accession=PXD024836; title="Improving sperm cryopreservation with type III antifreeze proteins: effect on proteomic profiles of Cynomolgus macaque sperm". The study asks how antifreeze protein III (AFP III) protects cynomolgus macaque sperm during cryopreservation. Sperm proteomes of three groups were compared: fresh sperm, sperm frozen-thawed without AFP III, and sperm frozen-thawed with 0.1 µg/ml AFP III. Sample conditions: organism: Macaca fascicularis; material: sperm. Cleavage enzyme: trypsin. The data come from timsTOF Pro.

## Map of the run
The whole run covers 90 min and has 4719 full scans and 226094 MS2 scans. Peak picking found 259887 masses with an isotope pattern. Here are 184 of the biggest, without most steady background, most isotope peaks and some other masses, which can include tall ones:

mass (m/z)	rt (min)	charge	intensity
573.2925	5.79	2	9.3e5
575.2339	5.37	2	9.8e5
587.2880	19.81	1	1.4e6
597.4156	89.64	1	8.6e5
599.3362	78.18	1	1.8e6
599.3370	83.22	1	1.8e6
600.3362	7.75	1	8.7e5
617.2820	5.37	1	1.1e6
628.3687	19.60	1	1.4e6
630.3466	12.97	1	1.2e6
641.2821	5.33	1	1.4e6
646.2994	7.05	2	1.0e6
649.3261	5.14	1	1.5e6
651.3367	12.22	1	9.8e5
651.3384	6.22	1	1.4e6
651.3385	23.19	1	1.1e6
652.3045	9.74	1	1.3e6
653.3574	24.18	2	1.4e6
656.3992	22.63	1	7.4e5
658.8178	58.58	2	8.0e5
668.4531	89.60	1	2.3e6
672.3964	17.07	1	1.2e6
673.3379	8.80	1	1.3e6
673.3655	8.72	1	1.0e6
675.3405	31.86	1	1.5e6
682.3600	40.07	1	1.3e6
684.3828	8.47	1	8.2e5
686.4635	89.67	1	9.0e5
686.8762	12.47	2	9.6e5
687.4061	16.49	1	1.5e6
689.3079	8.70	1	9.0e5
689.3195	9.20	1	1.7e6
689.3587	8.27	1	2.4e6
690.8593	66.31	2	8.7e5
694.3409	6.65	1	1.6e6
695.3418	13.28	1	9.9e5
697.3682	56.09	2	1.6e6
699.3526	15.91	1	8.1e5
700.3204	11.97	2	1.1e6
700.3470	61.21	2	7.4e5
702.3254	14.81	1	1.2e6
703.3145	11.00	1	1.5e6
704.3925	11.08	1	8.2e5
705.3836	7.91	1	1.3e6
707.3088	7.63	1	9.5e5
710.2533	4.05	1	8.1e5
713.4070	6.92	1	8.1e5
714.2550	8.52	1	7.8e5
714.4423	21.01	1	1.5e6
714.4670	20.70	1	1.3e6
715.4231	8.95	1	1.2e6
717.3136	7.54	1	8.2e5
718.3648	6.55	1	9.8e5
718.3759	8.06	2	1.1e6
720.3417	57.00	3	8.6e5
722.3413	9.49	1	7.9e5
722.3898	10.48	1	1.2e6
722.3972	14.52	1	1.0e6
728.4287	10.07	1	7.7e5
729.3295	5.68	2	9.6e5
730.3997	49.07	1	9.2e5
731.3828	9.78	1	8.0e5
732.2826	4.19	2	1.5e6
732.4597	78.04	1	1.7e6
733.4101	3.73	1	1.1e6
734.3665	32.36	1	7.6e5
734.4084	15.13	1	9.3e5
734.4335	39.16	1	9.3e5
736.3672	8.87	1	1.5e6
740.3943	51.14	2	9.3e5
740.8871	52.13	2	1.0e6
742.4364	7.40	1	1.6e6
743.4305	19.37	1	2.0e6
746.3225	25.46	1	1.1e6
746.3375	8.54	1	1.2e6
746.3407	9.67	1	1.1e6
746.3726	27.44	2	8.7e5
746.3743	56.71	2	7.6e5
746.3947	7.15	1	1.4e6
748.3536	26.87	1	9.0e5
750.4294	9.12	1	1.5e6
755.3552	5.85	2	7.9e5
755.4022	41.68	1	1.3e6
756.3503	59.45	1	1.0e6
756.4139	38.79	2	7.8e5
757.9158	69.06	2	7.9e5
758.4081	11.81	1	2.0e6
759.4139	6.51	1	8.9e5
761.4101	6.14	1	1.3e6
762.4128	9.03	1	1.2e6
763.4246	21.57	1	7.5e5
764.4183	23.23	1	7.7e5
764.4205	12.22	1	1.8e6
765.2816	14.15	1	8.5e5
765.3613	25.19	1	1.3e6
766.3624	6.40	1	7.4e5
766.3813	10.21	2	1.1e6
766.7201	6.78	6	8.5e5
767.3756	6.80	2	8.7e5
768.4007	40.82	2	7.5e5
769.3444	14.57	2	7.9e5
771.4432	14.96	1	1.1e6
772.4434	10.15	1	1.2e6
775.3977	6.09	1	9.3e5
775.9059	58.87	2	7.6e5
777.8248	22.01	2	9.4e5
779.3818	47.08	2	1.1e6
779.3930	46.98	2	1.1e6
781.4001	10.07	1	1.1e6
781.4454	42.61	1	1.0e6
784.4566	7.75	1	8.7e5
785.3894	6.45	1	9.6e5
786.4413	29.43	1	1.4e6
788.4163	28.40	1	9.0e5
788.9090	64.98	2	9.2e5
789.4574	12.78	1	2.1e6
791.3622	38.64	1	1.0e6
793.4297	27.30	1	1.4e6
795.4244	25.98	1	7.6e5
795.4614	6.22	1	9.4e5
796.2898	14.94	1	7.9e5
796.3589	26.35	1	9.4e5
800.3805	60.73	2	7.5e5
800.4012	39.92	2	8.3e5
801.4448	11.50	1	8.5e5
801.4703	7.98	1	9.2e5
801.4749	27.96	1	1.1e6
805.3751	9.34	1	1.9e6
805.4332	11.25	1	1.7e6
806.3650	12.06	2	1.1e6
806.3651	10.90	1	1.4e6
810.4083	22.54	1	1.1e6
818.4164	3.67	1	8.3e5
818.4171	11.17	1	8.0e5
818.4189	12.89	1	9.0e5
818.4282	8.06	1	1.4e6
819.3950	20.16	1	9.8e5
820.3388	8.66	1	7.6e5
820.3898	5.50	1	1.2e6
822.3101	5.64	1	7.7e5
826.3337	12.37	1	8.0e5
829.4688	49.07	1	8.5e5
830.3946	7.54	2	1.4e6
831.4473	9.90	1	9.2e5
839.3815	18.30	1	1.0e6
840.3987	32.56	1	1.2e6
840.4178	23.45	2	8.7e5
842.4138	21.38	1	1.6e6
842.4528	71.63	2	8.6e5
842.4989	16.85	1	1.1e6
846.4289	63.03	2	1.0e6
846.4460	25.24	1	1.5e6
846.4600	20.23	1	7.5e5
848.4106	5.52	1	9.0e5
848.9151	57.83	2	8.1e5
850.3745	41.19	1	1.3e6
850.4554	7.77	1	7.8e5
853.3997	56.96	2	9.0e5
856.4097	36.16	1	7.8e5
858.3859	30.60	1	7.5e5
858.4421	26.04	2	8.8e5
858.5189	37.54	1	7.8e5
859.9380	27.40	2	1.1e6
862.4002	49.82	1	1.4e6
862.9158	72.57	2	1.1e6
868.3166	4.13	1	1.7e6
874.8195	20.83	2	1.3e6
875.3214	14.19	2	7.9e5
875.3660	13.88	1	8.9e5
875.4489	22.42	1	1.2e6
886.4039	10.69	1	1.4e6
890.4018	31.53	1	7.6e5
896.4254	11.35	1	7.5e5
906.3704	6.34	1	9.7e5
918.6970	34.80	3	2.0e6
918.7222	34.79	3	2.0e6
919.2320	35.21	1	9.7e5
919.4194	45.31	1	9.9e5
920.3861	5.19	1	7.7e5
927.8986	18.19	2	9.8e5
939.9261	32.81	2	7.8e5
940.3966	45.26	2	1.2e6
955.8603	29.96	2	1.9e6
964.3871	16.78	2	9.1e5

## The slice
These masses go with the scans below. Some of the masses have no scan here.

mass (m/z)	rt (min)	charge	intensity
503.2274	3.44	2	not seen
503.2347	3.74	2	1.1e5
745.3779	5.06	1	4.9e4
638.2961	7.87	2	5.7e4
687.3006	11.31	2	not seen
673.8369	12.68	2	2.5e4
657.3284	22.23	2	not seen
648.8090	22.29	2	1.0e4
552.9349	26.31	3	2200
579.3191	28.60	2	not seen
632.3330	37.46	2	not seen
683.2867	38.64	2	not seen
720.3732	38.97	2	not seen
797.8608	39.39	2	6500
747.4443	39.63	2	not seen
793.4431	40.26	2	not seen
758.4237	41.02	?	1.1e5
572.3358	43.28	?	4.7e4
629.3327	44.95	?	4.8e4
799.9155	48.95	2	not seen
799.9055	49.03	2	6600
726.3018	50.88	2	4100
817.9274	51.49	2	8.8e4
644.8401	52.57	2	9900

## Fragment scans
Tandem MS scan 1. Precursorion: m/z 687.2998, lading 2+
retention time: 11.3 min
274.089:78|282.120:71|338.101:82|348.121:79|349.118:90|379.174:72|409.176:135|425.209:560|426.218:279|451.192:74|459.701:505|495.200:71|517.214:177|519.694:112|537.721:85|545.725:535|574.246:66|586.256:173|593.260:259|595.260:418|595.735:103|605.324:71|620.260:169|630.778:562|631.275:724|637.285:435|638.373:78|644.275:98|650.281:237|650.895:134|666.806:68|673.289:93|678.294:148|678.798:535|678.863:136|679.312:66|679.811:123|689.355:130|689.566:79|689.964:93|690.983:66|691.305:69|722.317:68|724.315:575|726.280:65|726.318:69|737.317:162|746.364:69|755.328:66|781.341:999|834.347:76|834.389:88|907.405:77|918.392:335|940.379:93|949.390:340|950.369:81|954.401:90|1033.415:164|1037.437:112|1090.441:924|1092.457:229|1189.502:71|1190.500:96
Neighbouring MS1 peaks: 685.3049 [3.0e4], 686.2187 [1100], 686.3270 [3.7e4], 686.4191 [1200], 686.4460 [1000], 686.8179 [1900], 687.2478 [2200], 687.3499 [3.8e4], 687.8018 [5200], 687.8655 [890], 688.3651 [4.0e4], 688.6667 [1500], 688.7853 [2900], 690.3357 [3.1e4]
Interpreted peaks: 425.209 = y3+ +SYR, 637.285 = y5+ +PD, 724.315 = y6+ +S, 781.341 = y7+ +G, 918.392 = y8+ +H, 459.701 = y8++, 1033.415 = y9+ +D, 517.214 = y9++, 1090.441 = y10+ +G, 545.725 = y10++, 1189.502 = y11+ +V, 595.260 = y11++, 630.778 = y12++ +A, 593.260 = b6+, 650.281 = b7+ +G, 737.317 = b8+ +S, 949.390 = b10+ +PD, 620.260 = y5-NH3+, 451.192 = y8-NH3++, 586.256 = y11-H2O++, 678.294 = prec-H2O++, 409.176 = internal-VGDH, 631.275 = y12++ M+1, 1190.500 = y11+ M+1
Best hit: [+42.0106]-AAVGDHGSPDSYR (0.99)

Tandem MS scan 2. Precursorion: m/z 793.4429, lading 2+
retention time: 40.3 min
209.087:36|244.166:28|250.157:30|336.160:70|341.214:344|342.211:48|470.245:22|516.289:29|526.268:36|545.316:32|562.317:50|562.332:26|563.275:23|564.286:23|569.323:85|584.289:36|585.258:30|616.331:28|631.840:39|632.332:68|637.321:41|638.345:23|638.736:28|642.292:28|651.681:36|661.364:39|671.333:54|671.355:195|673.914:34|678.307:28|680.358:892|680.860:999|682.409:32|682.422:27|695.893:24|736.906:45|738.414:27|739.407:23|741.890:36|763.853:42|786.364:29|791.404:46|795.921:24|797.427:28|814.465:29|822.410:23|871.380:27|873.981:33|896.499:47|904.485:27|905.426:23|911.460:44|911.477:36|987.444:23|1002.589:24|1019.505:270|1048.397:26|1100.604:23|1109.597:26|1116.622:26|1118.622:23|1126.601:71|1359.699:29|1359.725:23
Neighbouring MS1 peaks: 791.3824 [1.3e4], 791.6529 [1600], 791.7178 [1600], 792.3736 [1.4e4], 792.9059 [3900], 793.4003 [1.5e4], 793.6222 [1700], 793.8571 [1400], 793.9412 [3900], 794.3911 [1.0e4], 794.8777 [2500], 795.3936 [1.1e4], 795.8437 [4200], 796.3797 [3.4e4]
Interpreted peaks: 244.166 = y2+ +PK, 341.214 = y3+ +P, 569.323 = y5+ +VE, 682.409 = y6+ +L, 797.427 = y7+ +D, 911.477 = y8+ +N, 631.840 = y11++ +HTI, 1359.725 = y12+ +P, 680.358 = y12++, 736.906 = y13++ +I, 562.332 = b5+, 904.485 = b8+ +IND, 1116.622 = b10+ +LV, 671.355 = y12-H2O++, 680.860 = y12++ M+1
Best hit: LIPHTINDLVEPPK (0.99)

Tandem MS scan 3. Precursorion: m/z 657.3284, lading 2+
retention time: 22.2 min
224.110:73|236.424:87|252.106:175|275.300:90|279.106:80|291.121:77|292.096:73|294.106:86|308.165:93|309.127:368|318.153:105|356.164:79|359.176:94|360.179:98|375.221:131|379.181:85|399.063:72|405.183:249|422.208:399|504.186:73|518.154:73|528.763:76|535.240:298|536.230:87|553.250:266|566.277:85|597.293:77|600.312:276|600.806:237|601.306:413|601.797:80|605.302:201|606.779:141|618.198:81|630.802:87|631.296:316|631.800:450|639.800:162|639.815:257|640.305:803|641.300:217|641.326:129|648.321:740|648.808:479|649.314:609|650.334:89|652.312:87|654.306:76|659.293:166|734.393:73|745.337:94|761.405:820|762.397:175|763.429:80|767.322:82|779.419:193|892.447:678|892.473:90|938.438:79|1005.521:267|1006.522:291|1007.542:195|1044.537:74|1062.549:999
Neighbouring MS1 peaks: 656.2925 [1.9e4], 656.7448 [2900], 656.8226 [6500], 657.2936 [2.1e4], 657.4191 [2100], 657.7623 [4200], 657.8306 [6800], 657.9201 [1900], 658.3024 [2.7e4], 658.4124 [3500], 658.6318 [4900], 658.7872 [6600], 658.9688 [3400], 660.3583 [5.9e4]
Interpreted peaks: 535.240 = y5+, 648.321 = y6+ +L, 761.405 = y7+ +L, 892.447 = y8+ +M, 1005.521 = y9+ +I, 1062.549 = y10+ +G, 600.312 = y11++ +H, 252.106 = b2+ +NH, 309.127 = b3+ +G, 422.208 = b4+ +I, 553.250 = b5+ +M, 779.419 = b7+ +LL, 631.296 = y6-NH3+, 1044.537 = y10-H2O+, 291.121 = b3-H2O+, 292.096 = b3-NH3+, 405.183 = b4-NH3+, 536.230 = b5-NH3+, 649.314 = b6-NH3+, 762.397 = b7-NH3+, 224.110 = a2+, 648.808 = prec-NH3++, 1006.522 = y9+ M+1
Best hit: NHGIMLLSASDR (0.99)

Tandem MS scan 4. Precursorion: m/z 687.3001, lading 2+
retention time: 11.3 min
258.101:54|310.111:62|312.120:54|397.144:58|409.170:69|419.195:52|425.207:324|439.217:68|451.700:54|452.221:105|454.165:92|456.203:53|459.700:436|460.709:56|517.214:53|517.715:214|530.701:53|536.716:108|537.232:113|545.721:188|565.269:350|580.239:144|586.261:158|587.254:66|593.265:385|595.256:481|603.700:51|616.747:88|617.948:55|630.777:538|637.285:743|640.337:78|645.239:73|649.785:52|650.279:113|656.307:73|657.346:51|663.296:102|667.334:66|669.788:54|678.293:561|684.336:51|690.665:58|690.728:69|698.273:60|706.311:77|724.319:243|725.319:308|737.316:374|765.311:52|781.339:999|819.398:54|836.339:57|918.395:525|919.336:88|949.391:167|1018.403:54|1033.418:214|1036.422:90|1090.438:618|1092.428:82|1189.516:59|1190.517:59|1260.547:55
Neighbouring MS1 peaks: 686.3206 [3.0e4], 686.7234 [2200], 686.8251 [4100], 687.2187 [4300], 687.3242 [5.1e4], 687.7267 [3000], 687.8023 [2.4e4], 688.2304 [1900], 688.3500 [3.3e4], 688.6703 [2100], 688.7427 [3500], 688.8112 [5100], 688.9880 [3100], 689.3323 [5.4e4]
The same precursor as scan 1 and at about the same time. The peaks in common include scan 1's y8++, y9+, y9++, y10+, y10++, y11+, y11++ and y12++.
Interpreted peaks: 425.207 = y3+ +SYR, 637.285 = y5+ +PD, 724.319 = y6+ +S, 781.339 = y7+ +G, 918.395 = y8+ +H, 459.700 = y8++, 1033.418 = y9+ +D, 517.214 = y9++, 1090.438 = y10+ +G, 545.721 = y10++, 1189.516 = y11+ +V, 595.256 = y11++, 1260.547 = y12+ +A, 630.777 = y12++, 456.203 = b5+, 593.265 = b6+ +H, 650.279 = b7+ +G, 737.316 = b8+ +S, 949.391 = b10+ +PD, 1036.422 = b11+ +S, 706.311 = y6-H2O+, 536.716 = y10-H2O++, 586.261 = y11-H2O++, 1018.403 = b11-H2O+, 565.269 = a6+, 678.293 = prec-H2O++, 310.111 = internal-GDH, 397.144 = internal-DHGS, 1190.517 = y11+ M+1
Best hit: [+42.0106]-AAVGDHGSPDSYR (0.99)

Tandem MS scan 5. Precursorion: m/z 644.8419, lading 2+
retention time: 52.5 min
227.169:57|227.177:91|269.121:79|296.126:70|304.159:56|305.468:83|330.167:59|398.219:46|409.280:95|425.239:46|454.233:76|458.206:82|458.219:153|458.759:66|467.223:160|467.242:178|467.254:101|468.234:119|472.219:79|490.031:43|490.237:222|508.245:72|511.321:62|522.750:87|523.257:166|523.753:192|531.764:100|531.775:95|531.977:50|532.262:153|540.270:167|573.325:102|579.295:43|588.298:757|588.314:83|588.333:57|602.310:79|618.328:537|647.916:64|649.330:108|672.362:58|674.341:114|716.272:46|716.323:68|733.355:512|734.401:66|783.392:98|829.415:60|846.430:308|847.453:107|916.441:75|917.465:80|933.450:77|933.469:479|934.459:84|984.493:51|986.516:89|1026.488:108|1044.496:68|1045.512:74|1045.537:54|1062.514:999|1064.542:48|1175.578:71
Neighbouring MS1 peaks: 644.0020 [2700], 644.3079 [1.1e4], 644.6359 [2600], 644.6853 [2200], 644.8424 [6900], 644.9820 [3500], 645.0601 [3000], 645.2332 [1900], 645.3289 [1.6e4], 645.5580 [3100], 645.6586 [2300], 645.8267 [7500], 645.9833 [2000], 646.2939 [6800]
Interpreted peaks: 304.159 = y2+ +ER, 490.237 = y3+ +W, 618.328 = y4+ +K, 733.355 = y5+ +D, 846.430 = y6+ +L, 933.469 = y7+ +S, 467.242 = y7++, 1062.514 = y8+ +E, 531.764 = y8++, 1175.578 = y9+ +L, 588.314 = y9++, 227.177 = b2+ +IL, 472.219 = y3-H2O+, 716.323 = y5-NH3+, 829.415 = y6-NH3+, 916.441 = y7-NH3+, 1044.496 = y8-H2O+, 1045.512 = y8-NH3+, 522.750 = y8-H2O++, 523.257 = y8-NH3++, 579.295 = y9-H2O++, 425.239 = b4-H2O+
Best hit: ILESLDKWER (0.99)

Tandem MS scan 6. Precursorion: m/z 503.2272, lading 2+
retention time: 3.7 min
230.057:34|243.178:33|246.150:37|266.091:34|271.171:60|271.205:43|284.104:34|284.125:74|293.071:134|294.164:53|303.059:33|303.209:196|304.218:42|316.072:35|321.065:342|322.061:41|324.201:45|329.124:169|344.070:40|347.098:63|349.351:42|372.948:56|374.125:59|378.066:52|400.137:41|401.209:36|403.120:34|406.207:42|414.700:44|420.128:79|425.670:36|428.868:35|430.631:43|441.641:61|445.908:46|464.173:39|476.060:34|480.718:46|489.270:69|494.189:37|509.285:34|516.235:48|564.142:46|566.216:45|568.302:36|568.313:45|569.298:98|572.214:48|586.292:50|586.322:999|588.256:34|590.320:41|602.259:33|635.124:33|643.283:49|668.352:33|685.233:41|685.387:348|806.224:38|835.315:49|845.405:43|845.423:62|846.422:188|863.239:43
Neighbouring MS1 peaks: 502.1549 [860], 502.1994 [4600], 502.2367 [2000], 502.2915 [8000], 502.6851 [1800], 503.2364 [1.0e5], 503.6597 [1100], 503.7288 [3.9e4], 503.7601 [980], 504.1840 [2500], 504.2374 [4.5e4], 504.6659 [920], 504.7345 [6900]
Interpreted peaks: 303.209 = y2+ +KR, 489.270 = y4+ +AD, 586.322 = y5+ +P, 685.387 = y6+ +V, 845.423 = y7+ +C[+57.0215], 321.065 = b2+ +C[+57.0215]C[+57.0215], 420.128 = b3+ +V, 401.209 = y3-NH3+, 568.313 = y5-H2O+, 569.298 = y5-NH3+, 414.700 = y7-NH3++, 685.233 = b6-H2O+, 293.071 = a2+
Best hit: C[+57.0215]C[+57.0215]VPADKR (0.99)

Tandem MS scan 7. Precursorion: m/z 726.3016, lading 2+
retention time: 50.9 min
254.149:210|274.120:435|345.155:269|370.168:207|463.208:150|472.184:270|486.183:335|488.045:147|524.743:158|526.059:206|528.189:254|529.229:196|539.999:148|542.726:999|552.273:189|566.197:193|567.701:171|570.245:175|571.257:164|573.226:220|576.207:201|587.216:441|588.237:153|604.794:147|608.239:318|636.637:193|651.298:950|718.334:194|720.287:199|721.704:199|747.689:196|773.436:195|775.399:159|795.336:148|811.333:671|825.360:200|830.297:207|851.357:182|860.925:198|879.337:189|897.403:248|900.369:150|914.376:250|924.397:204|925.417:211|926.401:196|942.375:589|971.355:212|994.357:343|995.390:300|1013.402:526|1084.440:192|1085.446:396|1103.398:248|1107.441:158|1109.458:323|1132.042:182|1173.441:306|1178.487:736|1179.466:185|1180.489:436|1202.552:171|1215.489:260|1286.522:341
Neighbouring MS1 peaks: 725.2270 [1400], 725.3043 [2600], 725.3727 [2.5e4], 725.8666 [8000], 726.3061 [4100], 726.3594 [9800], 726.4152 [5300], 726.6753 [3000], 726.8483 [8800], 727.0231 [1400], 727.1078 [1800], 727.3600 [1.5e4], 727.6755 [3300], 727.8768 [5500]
Interpreted peaks: 528.189 = y4+, 879.337 = y7+ +DHV, 994.357 = y8+ +D, 1107.441 = y9+ +L, 1178.487 = y10+ +A, 274.120 = b2+ +IC[+57.0215], 345.155 = b3+ +A, 825.360 = b7+, 1084.440 = b9+ +VC[+57.0215], 542.726 = b9++, 1215.489 = b10+ +M, 608.239 = b10++, 1286.522 = b11+ +A
Best hit: IC[+57.0215]ALDDHVC[+57.0215]MAF (0.99)

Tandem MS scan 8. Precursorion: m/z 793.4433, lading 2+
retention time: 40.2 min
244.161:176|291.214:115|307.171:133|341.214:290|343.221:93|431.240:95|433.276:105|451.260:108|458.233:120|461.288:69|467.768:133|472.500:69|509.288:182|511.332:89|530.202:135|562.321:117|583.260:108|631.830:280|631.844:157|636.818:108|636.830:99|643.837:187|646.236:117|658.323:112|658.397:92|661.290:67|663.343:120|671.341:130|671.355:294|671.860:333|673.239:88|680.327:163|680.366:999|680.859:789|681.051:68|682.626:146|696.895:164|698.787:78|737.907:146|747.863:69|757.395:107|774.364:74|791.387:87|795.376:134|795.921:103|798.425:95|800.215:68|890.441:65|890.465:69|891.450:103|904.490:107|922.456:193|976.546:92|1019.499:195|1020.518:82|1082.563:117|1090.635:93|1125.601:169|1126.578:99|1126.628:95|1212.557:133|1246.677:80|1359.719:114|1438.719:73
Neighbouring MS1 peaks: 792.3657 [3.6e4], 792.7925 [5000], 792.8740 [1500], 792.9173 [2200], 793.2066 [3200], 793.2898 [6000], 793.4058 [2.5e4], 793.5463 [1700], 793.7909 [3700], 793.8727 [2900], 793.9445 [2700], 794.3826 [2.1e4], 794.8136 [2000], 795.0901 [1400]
Same precursor as scan 2 and at about the same time. Shared peaks include that scan's b8+, y2+, y3+, y11++, y12+ and y12++.
Interpreted peaks: 244.161 = y2+ +PK, 341.214 = y3+ +P, 1125.601 = y10+, 631.844 = y11++ +H, 1359.719 = y12+ +P, 680.366 = y12++, 461.288 = b4+, 904.490 = b8+, 509.288 = b9++ +L, 671.860 = b12++ +VEP, 671.355 = y12-H2O++
Best hit: LIPHTINDLVEPPK (0.99)

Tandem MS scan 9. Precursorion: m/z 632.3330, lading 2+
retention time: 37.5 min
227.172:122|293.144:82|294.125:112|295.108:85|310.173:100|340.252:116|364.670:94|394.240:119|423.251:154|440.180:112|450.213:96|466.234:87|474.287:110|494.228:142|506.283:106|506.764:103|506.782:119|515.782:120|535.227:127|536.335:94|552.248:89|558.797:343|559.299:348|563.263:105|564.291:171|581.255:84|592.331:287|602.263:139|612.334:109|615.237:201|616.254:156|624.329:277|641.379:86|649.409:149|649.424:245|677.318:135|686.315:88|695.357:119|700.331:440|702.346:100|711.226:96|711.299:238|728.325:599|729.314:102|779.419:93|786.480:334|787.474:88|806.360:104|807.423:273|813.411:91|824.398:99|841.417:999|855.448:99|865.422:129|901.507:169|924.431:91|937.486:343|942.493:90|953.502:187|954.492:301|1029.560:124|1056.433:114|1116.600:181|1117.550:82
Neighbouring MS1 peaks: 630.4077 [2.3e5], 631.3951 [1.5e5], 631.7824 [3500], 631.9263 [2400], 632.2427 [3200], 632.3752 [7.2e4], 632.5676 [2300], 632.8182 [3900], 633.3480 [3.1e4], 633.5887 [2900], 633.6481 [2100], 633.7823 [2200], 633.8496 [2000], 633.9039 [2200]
Interpreted peaks: 310.173 = y2+ +YK, 423.251 = y3+ +I, 536.335 = y4+ +L, 649.424 = y5+ +L, 786.480 = y6+ +H, 901.507 = y7+ +D, 1029.560 = y8+ +Q, 1116.600 = y9+ +S, 558.797 = y9++, 615.237 = b5+, 728.325 = b6+ +L, 364.670 = b6++, 841.417 = b7+ +L, 954.492 = b8+ +I, 1117.550 = b9+ +Y, 293.144 = y2-NH3+, 506.283 = y8-H2O++, 506.782 = y8-NH3++, 711.299 = b6-NH3+, 824.398 = b7-NH3+, 937.486 = b8-NH3+, 700.331 = a6+, 813.411 = a7+, 227.172 = internal-LL, 494.228 = internal-QDHL, 559.299 = y9++ M+1
Best hit: FSQDHLLIYK (0.99)

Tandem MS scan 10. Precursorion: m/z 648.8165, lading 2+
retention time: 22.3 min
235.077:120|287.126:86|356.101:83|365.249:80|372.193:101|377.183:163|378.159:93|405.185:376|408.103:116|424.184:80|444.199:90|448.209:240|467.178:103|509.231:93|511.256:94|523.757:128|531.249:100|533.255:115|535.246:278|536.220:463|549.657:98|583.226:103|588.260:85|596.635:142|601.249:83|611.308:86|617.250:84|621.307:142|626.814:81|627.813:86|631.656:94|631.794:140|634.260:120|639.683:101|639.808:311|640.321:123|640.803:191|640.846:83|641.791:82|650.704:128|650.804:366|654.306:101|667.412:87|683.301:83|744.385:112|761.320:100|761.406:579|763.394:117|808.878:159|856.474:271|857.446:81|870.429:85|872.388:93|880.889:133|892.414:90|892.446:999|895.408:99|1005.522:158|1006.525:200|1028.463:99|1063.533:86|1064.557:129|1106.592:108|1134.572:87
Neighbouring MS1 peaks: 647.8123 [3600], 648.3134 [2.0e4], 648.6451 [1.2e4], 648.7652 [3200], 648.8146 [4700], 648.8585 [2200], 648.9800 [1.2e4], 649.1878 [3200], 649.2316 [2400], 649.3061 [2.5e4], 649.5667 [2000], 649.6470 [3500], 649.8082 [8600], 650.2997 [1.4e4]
Relative to scan 3, the neutral mass is about 17.02 Da lighter. Recurring here: that scan's y5+, y7+, y8+ and y9+. Shifted by that mass: that scan's b2+ to 235.077, b4+ to 405.185, b5+ to 536.220.
Interpreted peaks: 377.183 = y3+ +SDR, 448.209 = y4+ +A, 535.246 = y5+ +S, 761.406 = y7+ +LL, 892.446 = y8+ +M, 1005.522 = y9+ +I, 235.077 = b2+ +N[-17.0265]H, 405.185 = b4+ +GI, 536.220 = b5+ +M, 744.385 = b7-H2O+, 639.808 = prec-H2O++, 640.321 = prec-NH3++, 1006.525 = y9+ M+1
Best hit: N[-17.0265]HGIMLLSASDR (0.65)

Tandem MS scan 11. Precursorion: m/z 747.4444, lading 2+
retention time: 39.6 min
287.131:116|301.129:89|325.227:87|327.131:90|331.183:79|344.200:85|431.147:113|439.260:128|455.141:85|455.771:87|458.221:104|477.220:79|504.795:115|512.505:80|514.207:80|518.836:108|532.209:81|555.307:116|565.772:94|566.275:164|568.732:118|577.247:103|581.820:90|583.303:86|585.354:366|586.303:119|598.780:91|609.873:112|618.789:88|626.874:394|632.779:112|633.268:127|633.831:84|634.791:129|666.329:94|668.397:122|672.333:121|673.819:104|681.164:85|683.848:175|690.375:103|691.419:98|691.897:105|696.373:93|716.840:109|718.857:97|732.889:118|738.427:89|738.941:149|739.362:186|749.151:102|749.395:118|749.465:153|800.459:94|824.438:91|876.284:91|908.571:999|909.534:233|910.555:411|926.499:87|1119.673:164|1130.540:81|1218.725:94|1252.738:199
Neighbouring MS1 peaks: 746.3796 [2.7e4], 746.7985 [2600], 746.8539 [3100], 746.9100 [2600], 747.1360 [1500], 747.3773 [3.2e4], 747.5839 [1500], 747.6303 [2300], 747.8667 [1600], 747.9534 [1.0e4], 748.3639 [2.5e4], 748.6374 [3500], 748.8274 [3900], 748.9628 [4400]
Interpreted peaks: 585.354 = y5+, 908.571 = y8+ +PII, 518.836 = y9++ +K, 1252.738 = y11+ +TD, 626.874 = y11++, 458.221 = b4+, 909.534 = b8+, 1119.673 = b10+ +PL, 1218.725 = b11+ +V, 609.873 = b11++
Best hit: LQTDKPIIPLVEK (0.99)

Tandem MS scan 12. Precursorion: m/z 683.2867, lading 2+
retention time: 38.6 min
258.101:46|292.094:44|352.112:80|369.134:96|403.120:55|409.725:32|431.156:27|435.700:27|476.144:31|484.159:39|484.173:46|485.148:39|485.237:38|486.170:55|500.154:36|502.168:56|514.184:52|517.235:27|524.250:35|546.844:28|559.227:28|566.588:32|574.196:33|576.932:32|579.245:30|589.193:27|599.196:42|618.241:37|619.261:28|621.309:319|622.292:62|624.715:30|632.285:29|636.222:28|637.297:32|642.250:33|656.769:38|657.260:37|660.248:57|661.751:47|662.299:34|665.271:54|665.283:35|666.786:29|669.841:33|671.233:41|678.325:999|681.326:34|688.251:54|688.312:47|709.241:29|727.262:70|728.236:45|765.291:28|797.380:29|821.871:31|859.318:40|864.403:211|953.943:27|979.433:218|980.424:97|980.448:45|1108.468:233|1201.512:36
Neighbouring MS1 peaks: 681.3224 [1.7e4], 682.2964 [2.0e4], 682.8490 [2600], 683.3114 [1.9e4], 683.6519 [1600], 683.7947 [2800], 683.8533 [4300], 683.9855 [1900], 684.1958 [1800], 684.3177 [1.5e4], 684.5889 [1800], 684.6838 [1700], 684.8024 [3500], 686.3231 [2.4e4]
Interpreted peaks: 524.250 = y3+ +YWR, 621.309 = y4+ +P, 678.325 = y5+ +G, 864.403 = y6+ +W, 979.433 = y7+ +D, 1108.468 = y8+ +E, 258.101 = b2+ +EQ, 502.168 = b4+ +ED, 688.251 = b5+ +W, 369.134 = b3-H2O+, 484.159 = b4-H2O+, 485.148 = b4-NH3+, 671.233 = b5-NH3+, 727.262 = b6-H2O+, 728.236 = b6-NH3+
Best hit: EQEDWGPYWR (0.98)

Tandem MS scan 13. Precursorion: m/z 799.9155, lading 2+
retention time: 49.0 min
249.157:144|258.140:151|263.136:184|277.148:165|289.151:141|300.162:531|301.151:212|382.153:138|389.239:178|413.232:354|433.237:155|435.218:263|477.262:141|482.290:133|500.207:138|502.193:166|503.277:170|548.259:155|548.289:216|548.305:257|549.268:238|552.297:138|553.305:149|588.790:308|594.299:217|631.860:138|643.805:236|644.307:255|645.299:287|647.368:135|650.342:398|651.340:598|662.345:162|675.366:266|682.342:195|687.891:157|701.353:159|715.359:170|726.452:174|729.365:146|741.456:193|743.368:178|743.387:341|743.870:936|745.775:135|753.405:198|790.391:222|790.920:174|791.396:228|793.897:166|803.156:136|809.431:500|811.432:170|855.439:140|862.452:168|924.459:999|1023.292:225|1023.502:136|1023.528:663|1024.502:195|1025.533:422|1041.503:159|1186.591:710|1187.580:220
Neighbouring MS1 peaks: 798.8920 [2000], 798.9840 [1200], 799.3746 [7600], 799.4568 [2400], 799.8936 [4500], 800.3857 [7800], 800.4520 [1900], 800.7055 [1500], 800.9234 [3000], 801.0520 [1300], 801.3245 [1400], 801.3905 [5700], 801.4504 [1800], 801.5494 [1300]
Interpreted peaks: 389.239 = y3+ +LEK, 552.297 = y4+ +Y, 809.431 = y6+ +KE, 924.459 = y7+ +D, 1023.528 = y8+ +V, 1186.591 = y9+ +Y, 650.342 = y10++ +L, 743.368 = y12++ +GE, 413.232 = b4+, 675.366 = b6+ +YV, 790.391 = b7+ +D, 662.345 = b11++, 258.140 = y2-H2O+, 647.368 = a6+, 790.920 = prec-H2O++, 791.396 = prec-NH3++
Best hit: LGELYVDKEYLEK (0.99)

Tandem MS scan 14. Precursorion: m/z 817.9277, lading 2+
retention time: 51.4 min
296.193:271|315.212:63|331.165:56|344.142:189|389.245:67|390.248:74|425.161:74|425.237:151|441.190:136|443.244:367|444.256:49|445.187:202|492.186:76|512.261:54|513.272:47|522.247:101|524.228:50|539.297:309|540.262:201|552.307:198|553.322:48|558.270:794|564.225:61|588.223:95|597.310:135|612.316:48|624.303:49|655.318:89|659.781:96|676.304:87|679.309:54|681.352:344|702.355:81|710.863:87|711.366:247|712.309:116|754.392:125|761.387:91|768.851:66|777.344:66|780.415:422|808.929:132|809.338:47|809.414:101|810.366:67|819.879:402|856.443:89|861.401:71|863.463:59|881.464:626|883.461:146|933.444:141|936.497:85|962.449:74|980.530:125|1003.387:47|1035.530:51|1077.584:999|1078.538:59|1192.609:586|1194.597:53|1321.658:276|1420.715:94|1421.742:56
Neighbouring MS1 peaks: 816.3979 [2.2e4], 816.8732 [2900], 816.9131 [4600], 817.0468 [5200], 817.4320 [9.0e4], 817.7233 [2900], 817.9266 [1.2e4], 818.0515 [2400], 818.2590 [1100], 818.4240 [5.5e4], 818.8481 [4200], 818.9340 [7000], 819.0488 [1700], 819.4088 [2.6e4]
Interpreted peaks: 389.245 = y3+ +ITR, 552.307 = y4+ +Y, 681.352 = y5+ +E, 780.415 = y6+ +V, 881.464 = y7+ +T, 980.530 = y8+ +V, 1077.584 = y9+ +P, 539.297 = y9++, 1192.609 = y10+ +D, 1321.658 = y11+ +E, 1420.715 = y12+ +V, 710.863 = y12++, 761.387 = y13++ +T, 443.244 = b4+, 558.270 = b5+ +D, 655.318 = b6+ +P, 754.392 = b7+ +V, 863.463 = y7-H2O+, 702.355 = y12-NH3++, 296.193 = b3-H2O+, 425.237 = b4-H2O+, 540.262 = b5-H2O+, 936.497 = b9-H2O+, 808.929 = prec-H2O++, 809.414 = prec-NH3++, 344.142 = internal-VED, 441.190 = internal-VEDP, 445.187 = internal-TVED
Best hit: LTVEDPVTVEYITR (0.99)

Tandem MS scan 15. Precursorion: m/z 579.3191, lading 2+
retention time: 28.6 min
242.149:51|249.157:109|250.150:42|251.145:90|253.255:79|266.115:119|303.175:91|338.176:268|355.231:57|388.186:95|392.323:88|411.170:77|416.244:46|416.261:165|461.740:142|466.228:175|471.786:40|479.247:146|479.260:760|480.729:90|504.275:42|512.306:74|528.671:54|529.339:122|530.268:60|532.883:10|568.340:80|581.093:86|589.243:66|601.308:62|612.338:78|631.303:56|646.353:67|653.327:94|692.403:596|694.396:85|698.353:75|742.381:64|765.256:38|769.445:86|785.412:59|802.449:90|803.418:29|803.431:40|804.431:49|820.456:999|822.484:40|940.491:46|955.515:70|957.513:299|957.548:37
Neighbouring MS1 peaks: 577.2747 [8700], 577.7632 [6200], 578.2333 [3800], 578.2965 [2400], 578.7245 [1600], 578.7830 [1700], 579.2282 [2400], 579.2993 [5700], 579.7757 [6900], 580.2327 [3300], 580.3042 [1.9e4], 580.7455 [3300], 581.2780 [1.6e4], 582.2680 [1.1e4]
Interpreted peaks: 303.175 = y2+ +QR, 416.261 = y3+ +L, 529.339 = y4+ +L, 692.403 = y5+ +Y, 820.456 = y6+ +Q, 957.513 = y7+ +H, 479.260 = y7++, 338.176 = b3+ +SIH, 466.228 = b4+ +Q, 742.381 = b6+ +YL, 512.306 = y4-NH3+, 803.431 = y6-NH3+, 940.491 = y7-NH3+, 242.149 = internal-LQ, 251.145 = internal-IH, 355.231 = internal-LLQ
Best hit: SIHQYLLQR (0.99)

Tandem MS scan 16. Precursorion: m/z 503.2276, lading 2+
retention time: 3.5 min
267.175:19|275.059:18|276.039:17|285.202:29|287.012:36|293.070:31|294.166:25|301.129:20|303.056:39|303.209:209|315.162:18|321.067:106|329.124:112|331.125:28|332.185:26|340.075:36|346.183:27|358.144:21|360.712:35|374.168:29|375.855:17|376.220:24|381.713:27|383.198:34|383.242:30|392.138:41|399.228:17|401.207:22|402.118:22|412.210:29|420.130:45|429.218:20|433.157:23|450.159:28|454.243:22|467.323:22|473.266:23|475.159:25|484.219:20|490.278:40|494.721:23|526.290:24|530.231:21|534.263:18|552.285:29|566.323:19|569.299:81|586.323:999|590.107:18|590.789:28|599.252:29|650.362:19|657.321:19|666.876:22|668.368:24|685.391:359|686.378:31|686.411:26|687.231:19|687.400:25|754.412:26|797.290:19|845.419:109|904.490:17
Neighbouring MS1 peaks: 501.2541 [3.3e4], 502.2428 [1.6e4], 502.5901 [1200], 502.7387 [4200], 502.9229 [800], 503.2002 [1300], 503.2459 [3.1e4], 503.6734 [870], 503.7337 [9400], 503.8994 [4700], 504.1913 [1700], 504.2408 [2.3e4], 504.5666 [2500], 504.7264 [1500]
The same precursor as scan 6 and at about the same time. The peaks in common include that scan's b2+, b3+, y2+, y5+, y6+ and y7+.
Interpreted peaks: 303.209 = y2+ +KR, 586.323 = y5+ +PAD, 685.391 = y6+ +V, 845.419 = y7+ +C[+57.0215], 321.067 = b2+ +C[+57.0215]C[+57.0215], 420.130 = b3+ +V, 285.202 = y2-H2O+, 401.207 = y3-NH3+, 569.299 = y5-NH3+, 668.368 = y6-NH3+, 303.056 = b2-H2O+, 402.118 = b3-H2O+, 293.070 = a2+, 392.138 = a3+, 494.721 = prec-NH3++, 315.162 = internal-ADK
Best hit: C[+57.0215]C[+57.0215]VPADKR (0.95)

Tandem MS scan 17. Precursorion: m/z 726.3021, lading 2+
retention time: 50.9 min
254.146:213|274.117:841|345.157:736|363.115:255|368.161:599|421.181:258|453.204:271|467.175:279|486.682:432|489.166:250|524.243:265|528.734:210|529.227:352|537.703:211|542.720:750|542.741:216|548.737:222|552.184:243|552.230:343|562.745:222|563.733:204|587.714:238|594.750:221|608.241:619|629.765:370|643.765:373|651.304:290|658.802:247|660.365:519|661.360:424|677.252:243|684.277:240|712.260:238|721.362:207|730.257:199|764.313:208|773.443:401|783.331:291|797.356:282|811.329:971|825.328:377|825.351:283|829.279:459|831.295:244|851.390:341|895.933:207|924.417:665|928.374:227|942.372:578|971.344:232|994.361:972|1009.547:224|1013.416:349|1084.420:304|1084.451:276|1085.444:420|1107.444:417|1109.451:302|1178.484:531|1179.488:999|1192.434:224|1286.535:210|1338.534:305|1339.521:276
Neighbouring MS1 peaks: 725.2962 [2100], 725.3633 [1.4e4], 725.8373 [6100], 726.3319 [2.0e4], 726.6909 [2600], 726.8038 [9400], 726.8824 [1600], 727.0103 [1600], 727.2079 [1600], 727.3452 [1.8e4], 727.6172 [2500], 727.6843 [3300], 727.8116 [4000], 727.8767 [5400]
The same precursor as scan 7 and at about the same time. The peaks in common include scan 7's b3+, b7+, b9+, b10++, b11+, y8+, y9+ and y10+.
Interpreted peaks: 368.161 = y3+ +MAF, 764.313 = y6+ +HVC[+57.0215], 994.361 = y8+ +DD, 1107.444 = y9+ +L, 1178.484 = y10+ +A, 1338.534 = y11+ +C[+57.0215], 274.117 = b2+ +IC[+57.0215], 345.157 = b3+ +A, 825.351 = b7+, 924.417 = b8+ +V, 1084.451 = b9+ +C[+57.0215], 542.741 = b9++, 608.241 = b10++ +M, 1286.535 = b11+ +A, 643.765 = b11++, 797.356 = a7+, 363.115 = internal-C[+57.0215]MA
Best hit: IC[+57.0215]ALDDHVC[+57.0215]MAF (0.99)

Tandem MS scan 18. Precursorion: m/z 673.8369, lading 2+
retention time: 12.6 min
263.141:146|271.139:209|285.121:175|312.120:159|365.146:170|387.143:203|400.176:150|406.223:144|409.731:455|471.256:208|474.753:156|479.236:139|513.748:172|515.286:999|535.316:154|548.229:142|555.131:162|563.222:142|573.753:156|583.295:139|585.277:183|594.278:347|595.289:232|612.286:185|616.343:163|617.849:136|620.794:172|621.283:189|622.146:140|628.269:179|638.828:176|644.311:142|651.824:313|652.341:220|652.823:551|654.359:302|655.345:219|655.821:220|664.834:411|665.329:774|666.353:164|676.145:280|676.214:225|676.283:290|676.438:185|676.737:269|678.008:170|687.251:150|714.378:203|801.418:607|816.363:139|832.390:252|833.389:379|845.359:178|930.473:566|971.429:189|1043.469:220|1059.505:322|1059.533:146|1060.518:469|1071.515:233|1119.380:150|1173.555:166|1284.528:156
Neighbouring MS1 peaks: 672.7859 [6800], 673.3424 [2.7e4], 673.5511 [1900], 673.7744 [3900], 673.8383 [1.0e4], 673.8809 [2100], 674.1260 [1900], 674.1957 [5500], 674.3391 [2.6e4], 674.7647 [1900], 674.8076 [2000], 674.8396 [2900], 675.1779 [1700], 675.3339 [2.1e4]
Interpreted peaks: 515.286 = y5+, 409.731 = y7++ +FR, 271.139 = b3+ +AAQ, 400.176 = b4+ +E, 676.283 = b6+ +EF, 832.390 = b7+ +R, 1071.515 = b10+ +PAA, 654.359 = y6-NH3+, 801.418 = y7-NH3+, 930.473 = y8-NH3+, 1059.533 = y9-NH3+, 594.278 = y10-NH3++, 664.834 = prec-H2O++, 665.329 = prec-NH3++
Best hit: AAQEEFRPAATR (0.99)

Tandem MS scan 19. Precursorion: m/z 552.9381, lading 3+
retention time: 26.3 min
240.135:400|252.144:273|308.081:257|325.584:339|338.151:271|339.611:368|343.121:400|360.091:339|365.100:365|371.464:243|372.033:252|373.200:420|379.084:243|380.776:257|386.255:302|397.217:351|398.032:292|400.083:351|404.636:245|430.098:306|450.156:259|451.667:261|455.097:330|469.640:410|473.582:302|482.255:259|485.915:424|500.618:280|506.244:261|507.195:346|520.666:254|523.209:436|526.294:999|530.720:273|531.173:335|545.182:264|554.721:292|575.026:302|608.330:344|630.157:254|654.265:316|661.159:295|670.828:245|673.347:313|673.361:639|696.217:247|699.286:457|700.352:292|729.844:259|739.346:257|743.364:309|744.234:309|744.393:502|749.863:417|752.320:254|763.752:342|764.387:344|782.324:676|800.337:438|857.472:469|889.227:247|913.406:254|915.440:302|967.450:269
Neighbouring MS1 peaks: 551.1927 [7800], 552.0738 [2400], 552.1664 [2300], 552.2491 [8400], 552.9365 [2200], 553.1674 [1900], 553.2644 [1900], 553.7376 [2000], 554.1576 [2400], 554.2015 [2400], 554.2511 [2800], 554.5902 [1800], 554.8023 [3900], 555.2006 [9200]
Interpreted peaks: 526.294 = y4+, 673.361 = y5+ +F, 744.393 = y6+ +A, 857.472 = y7+ +L, 608.330 = y10++ +KET, 699.286 = b6+, 800.337 = b7+ +T, 913.406 = b8+ +L, 700.352 = y12-H2O++, 764.387 = y13-H2O++, 782.324 = b7-H2O+, 967.450 = b9-NH3+
Best hit: [-17.0265]-QQSDKETLAFHLEK (0.90)

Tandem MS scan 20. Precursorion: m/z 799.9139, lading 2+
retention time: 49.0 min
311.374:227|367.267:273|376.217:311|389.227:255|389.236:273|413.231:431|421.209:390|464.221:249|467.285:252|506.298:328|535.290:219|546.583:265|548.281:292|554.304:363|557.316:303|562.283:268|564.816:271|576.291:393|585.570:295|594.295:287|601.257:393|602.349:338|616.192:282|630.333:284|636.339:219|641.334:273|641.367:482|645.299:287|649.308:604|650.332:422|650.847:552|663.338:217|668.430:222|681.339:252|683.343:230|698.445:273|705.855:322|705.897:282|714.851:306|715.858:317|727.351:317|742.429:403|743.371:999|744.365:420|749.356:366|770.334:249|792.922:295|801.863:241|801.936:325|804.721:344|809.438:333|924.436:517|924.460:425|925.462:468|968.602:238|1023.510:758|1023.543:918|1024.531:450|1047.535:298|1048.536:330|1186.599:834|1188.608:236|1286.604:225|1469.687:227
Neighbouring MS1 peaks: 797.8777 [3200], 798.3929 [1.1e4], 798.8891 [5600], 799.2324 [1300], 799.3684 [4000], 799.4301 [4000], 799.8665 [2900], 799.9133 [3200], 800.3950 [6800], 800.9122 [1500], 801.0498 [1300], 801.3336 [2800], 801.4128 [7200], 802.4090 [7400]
Same precursor as scan 13 and at about the same time. Recurring here: that scan's b4+, y3+, y6+, y7+, y8+, y9+, y10++ and y12++.
Interpreted peaks: 389.236 = y3+ +LEK, 681.339 = y5+ +EY, 809.438 = y6+ +K, 924.460 = y7+ +D, 1023.543 = y8+ +V, 1186.599 = y9+ +Y, 650.332 = y10++ +L, 714.851 = y11++ +E, 743.371 = y12++ +G, 413.231 = b4+, 576.291 = b5+ +Y, 1047.535 = b9+, 663.338 = y5-H2O+, 641.334 = y10-H2O++, 705.855 = y11-H2O++, 376.217 = internal-LYV, 925.462 = y7+ M+1, 1048.536 = b9+ M+1
Best hit: LGELYVDKEYLEK (0.99)

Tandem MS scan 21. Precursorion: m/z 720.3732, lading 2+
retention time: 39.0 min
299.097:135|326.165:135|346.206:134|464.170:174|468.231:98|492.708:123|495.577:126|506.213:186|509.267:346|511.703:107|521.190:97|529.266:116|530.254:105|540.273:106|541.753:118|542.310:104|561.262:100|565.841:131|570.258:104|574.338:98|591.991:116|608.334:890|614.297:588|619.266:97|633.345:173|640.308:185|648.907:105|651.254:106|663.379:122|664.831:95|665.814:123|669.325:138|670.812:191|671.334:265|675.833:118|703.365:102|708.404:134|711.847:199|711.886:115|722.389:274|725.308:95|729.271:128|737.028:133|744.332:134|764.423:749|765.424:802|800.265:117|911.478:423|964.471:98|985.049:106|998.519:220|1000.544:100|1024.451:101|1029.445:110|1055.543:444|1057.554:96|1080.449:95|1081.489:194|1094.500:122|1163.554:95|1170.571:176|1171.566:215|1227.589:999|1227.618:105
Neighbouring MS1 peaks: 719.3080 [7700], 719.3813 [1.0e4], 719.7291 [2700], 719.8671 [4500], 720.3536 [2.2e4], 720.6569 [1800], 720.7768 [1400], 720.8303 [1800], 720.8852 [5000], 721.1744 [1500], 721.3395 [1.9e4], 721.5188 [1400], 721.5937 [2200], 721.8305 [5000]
Interpreted peaks: 346.206 = y3+ +QAK, 509.267 = y4+ +Y, 608.334 = y5+ +V, 764.423 = y7+ +GV, 998.519 = y9+ +SF, 1055.543 = y10+ +G, 1170.571 = y11+ +N[+0.9840], 1227.589 = y12+ +G, 614.297 = y12++, 1171.566 = y11+ M+1
Best hit: VIGN[+0.9840]GSFGVVYQAK (0.99)

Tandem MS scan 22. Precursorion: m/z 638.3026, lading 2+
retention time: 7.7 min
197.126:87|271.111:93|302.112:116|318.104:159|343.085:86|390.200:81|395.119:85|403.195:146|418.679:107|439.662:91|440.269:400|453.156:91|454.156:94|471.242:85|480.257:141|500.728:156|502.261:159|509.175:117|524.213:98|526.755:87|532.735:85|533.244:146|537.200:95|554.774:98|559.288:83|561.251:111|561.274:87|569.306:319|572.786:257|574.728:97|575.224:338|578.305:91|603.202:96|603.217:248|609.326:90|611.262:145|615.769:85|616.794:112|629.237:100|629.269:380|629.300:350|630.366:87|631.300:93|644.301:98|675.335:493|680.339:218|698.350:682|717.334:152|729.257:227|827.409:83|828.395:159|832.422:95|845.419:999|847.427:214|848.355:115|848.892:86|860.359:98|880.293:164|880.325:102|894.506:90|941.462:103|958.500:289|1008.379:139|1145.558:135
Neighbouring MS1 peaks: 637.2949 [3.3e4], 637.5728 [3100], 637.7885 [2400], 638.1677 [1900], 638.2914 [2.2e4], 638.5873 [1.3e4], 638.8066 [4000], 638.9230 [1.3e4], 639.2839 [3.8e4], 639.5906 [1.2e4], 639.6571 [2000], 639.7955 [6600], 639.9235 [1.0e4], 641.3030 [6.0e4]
Interpreted peaks: 440.269 = y3+ +HRK, 569.306 = y4+ +E, 698.350 = y5+ +E, 845.419 = y6+ +F, 958.500 = y7+ +I, 572.786 = y9++ +GE, 318.104 = b3+ +MGE, 680.339 = y5-H2O+, 827.409 = y6-H2O+, 828.395 = y6-NH3+, 471.242 = y7-NH3++, 629.300 = prec-H2O++, 390.200 = internal-EIF
Best hit: MGEIFEEHRK (0.99)

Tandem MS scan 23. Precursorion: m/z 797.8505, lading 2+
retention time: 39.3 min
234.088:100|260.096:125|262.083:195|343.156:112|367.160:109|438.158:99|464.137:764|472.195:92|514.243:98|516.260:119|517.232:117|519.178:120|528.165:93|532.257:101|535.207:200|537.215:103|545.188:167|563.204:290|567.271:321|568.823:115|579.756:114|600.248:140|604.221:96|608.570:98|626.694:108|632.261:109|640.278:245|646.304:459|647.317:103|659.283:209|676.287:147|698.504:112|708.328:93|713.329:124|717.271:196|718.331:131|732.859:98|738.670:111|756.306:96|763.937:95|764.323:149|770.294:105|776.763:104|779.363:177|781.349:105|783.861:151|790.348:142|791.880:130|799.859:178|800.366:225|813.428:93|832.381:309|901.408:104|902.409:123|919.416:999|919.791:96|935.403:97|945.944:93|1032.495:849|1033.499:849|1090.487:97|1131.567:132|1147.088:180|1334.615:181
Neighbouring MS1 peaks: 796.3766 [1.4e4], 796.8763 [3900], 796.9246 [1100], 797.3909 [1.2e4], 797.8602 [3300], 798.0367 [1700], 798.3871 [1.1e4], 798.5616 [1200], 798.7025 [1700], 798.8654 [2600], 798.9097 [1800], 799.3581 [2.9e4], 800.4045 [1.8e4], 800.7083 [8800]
Interpreted peaks: 646.304 = y5+, 832.381 = y6+ +W, 919.416 = y7+ +S, 1032.495 = y8+ +L, 1131.567 = y9+ +V, 262.083 = b2+ +C[+57.0215]T, 464.137 = b4+ +SD, 563.204 = b5+ +V, 676.287 = b6+ +L, 901.408 = y7-H2O+, 234.088 = a2+, 535.207 = a5+, 343.156 = internal-NEV, 472.195 = internal-NEVE, 1033.499 = y8+ M+1
Best hit: C[+57.0215]TSDVLSWNEVER (0.99)

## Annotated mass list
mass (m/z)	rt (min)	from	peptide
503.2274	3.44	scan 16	C[+57.0215]C[+57.0215]VPADKR
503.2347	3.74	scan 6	C[+57.0215]C[+57.0215]VPADKR
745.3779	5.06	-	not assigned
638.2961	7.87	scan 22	MGEIFEEHRK
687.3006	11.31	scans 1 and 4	[+42.0106]-AAVGDHGSPDSYR
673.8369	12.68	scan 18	AAQEEFRPAATR
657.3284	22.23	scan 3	NHGIMLLSASDR
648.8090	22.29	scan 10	N[-17.0265]HGIMLLSASDR (uncertain)
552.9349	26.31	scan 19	[-17.0265]-QQSDKETLAFHLEK
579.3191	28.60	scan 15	SIHQYLLQR
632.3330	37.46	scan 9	FSQDHLLIYK
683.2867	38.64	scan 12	EQEDWGPYWR
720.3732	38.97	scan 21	VIGN[+0.9840]GSFGVVYQAK
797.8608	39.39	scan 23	C[+57.0215]TSDVLSWNEVER
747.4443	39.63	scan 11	LQTDKPIIPLVEK
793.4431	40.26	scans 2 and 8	LIPHTINDLVEPPK
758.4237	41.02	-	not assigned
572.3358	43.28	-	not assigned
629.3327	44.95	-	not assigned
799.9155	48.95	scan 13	LGELYVDKEYLEK
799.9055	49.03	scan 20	LGELYVDKEYLEK
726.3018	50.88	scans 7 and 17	IC[+57.0215]ALDDHVC[+57.0215]MAF
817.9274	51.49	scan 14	LTVEDPVTVEYITR
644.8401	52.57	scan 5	ILESLDKWER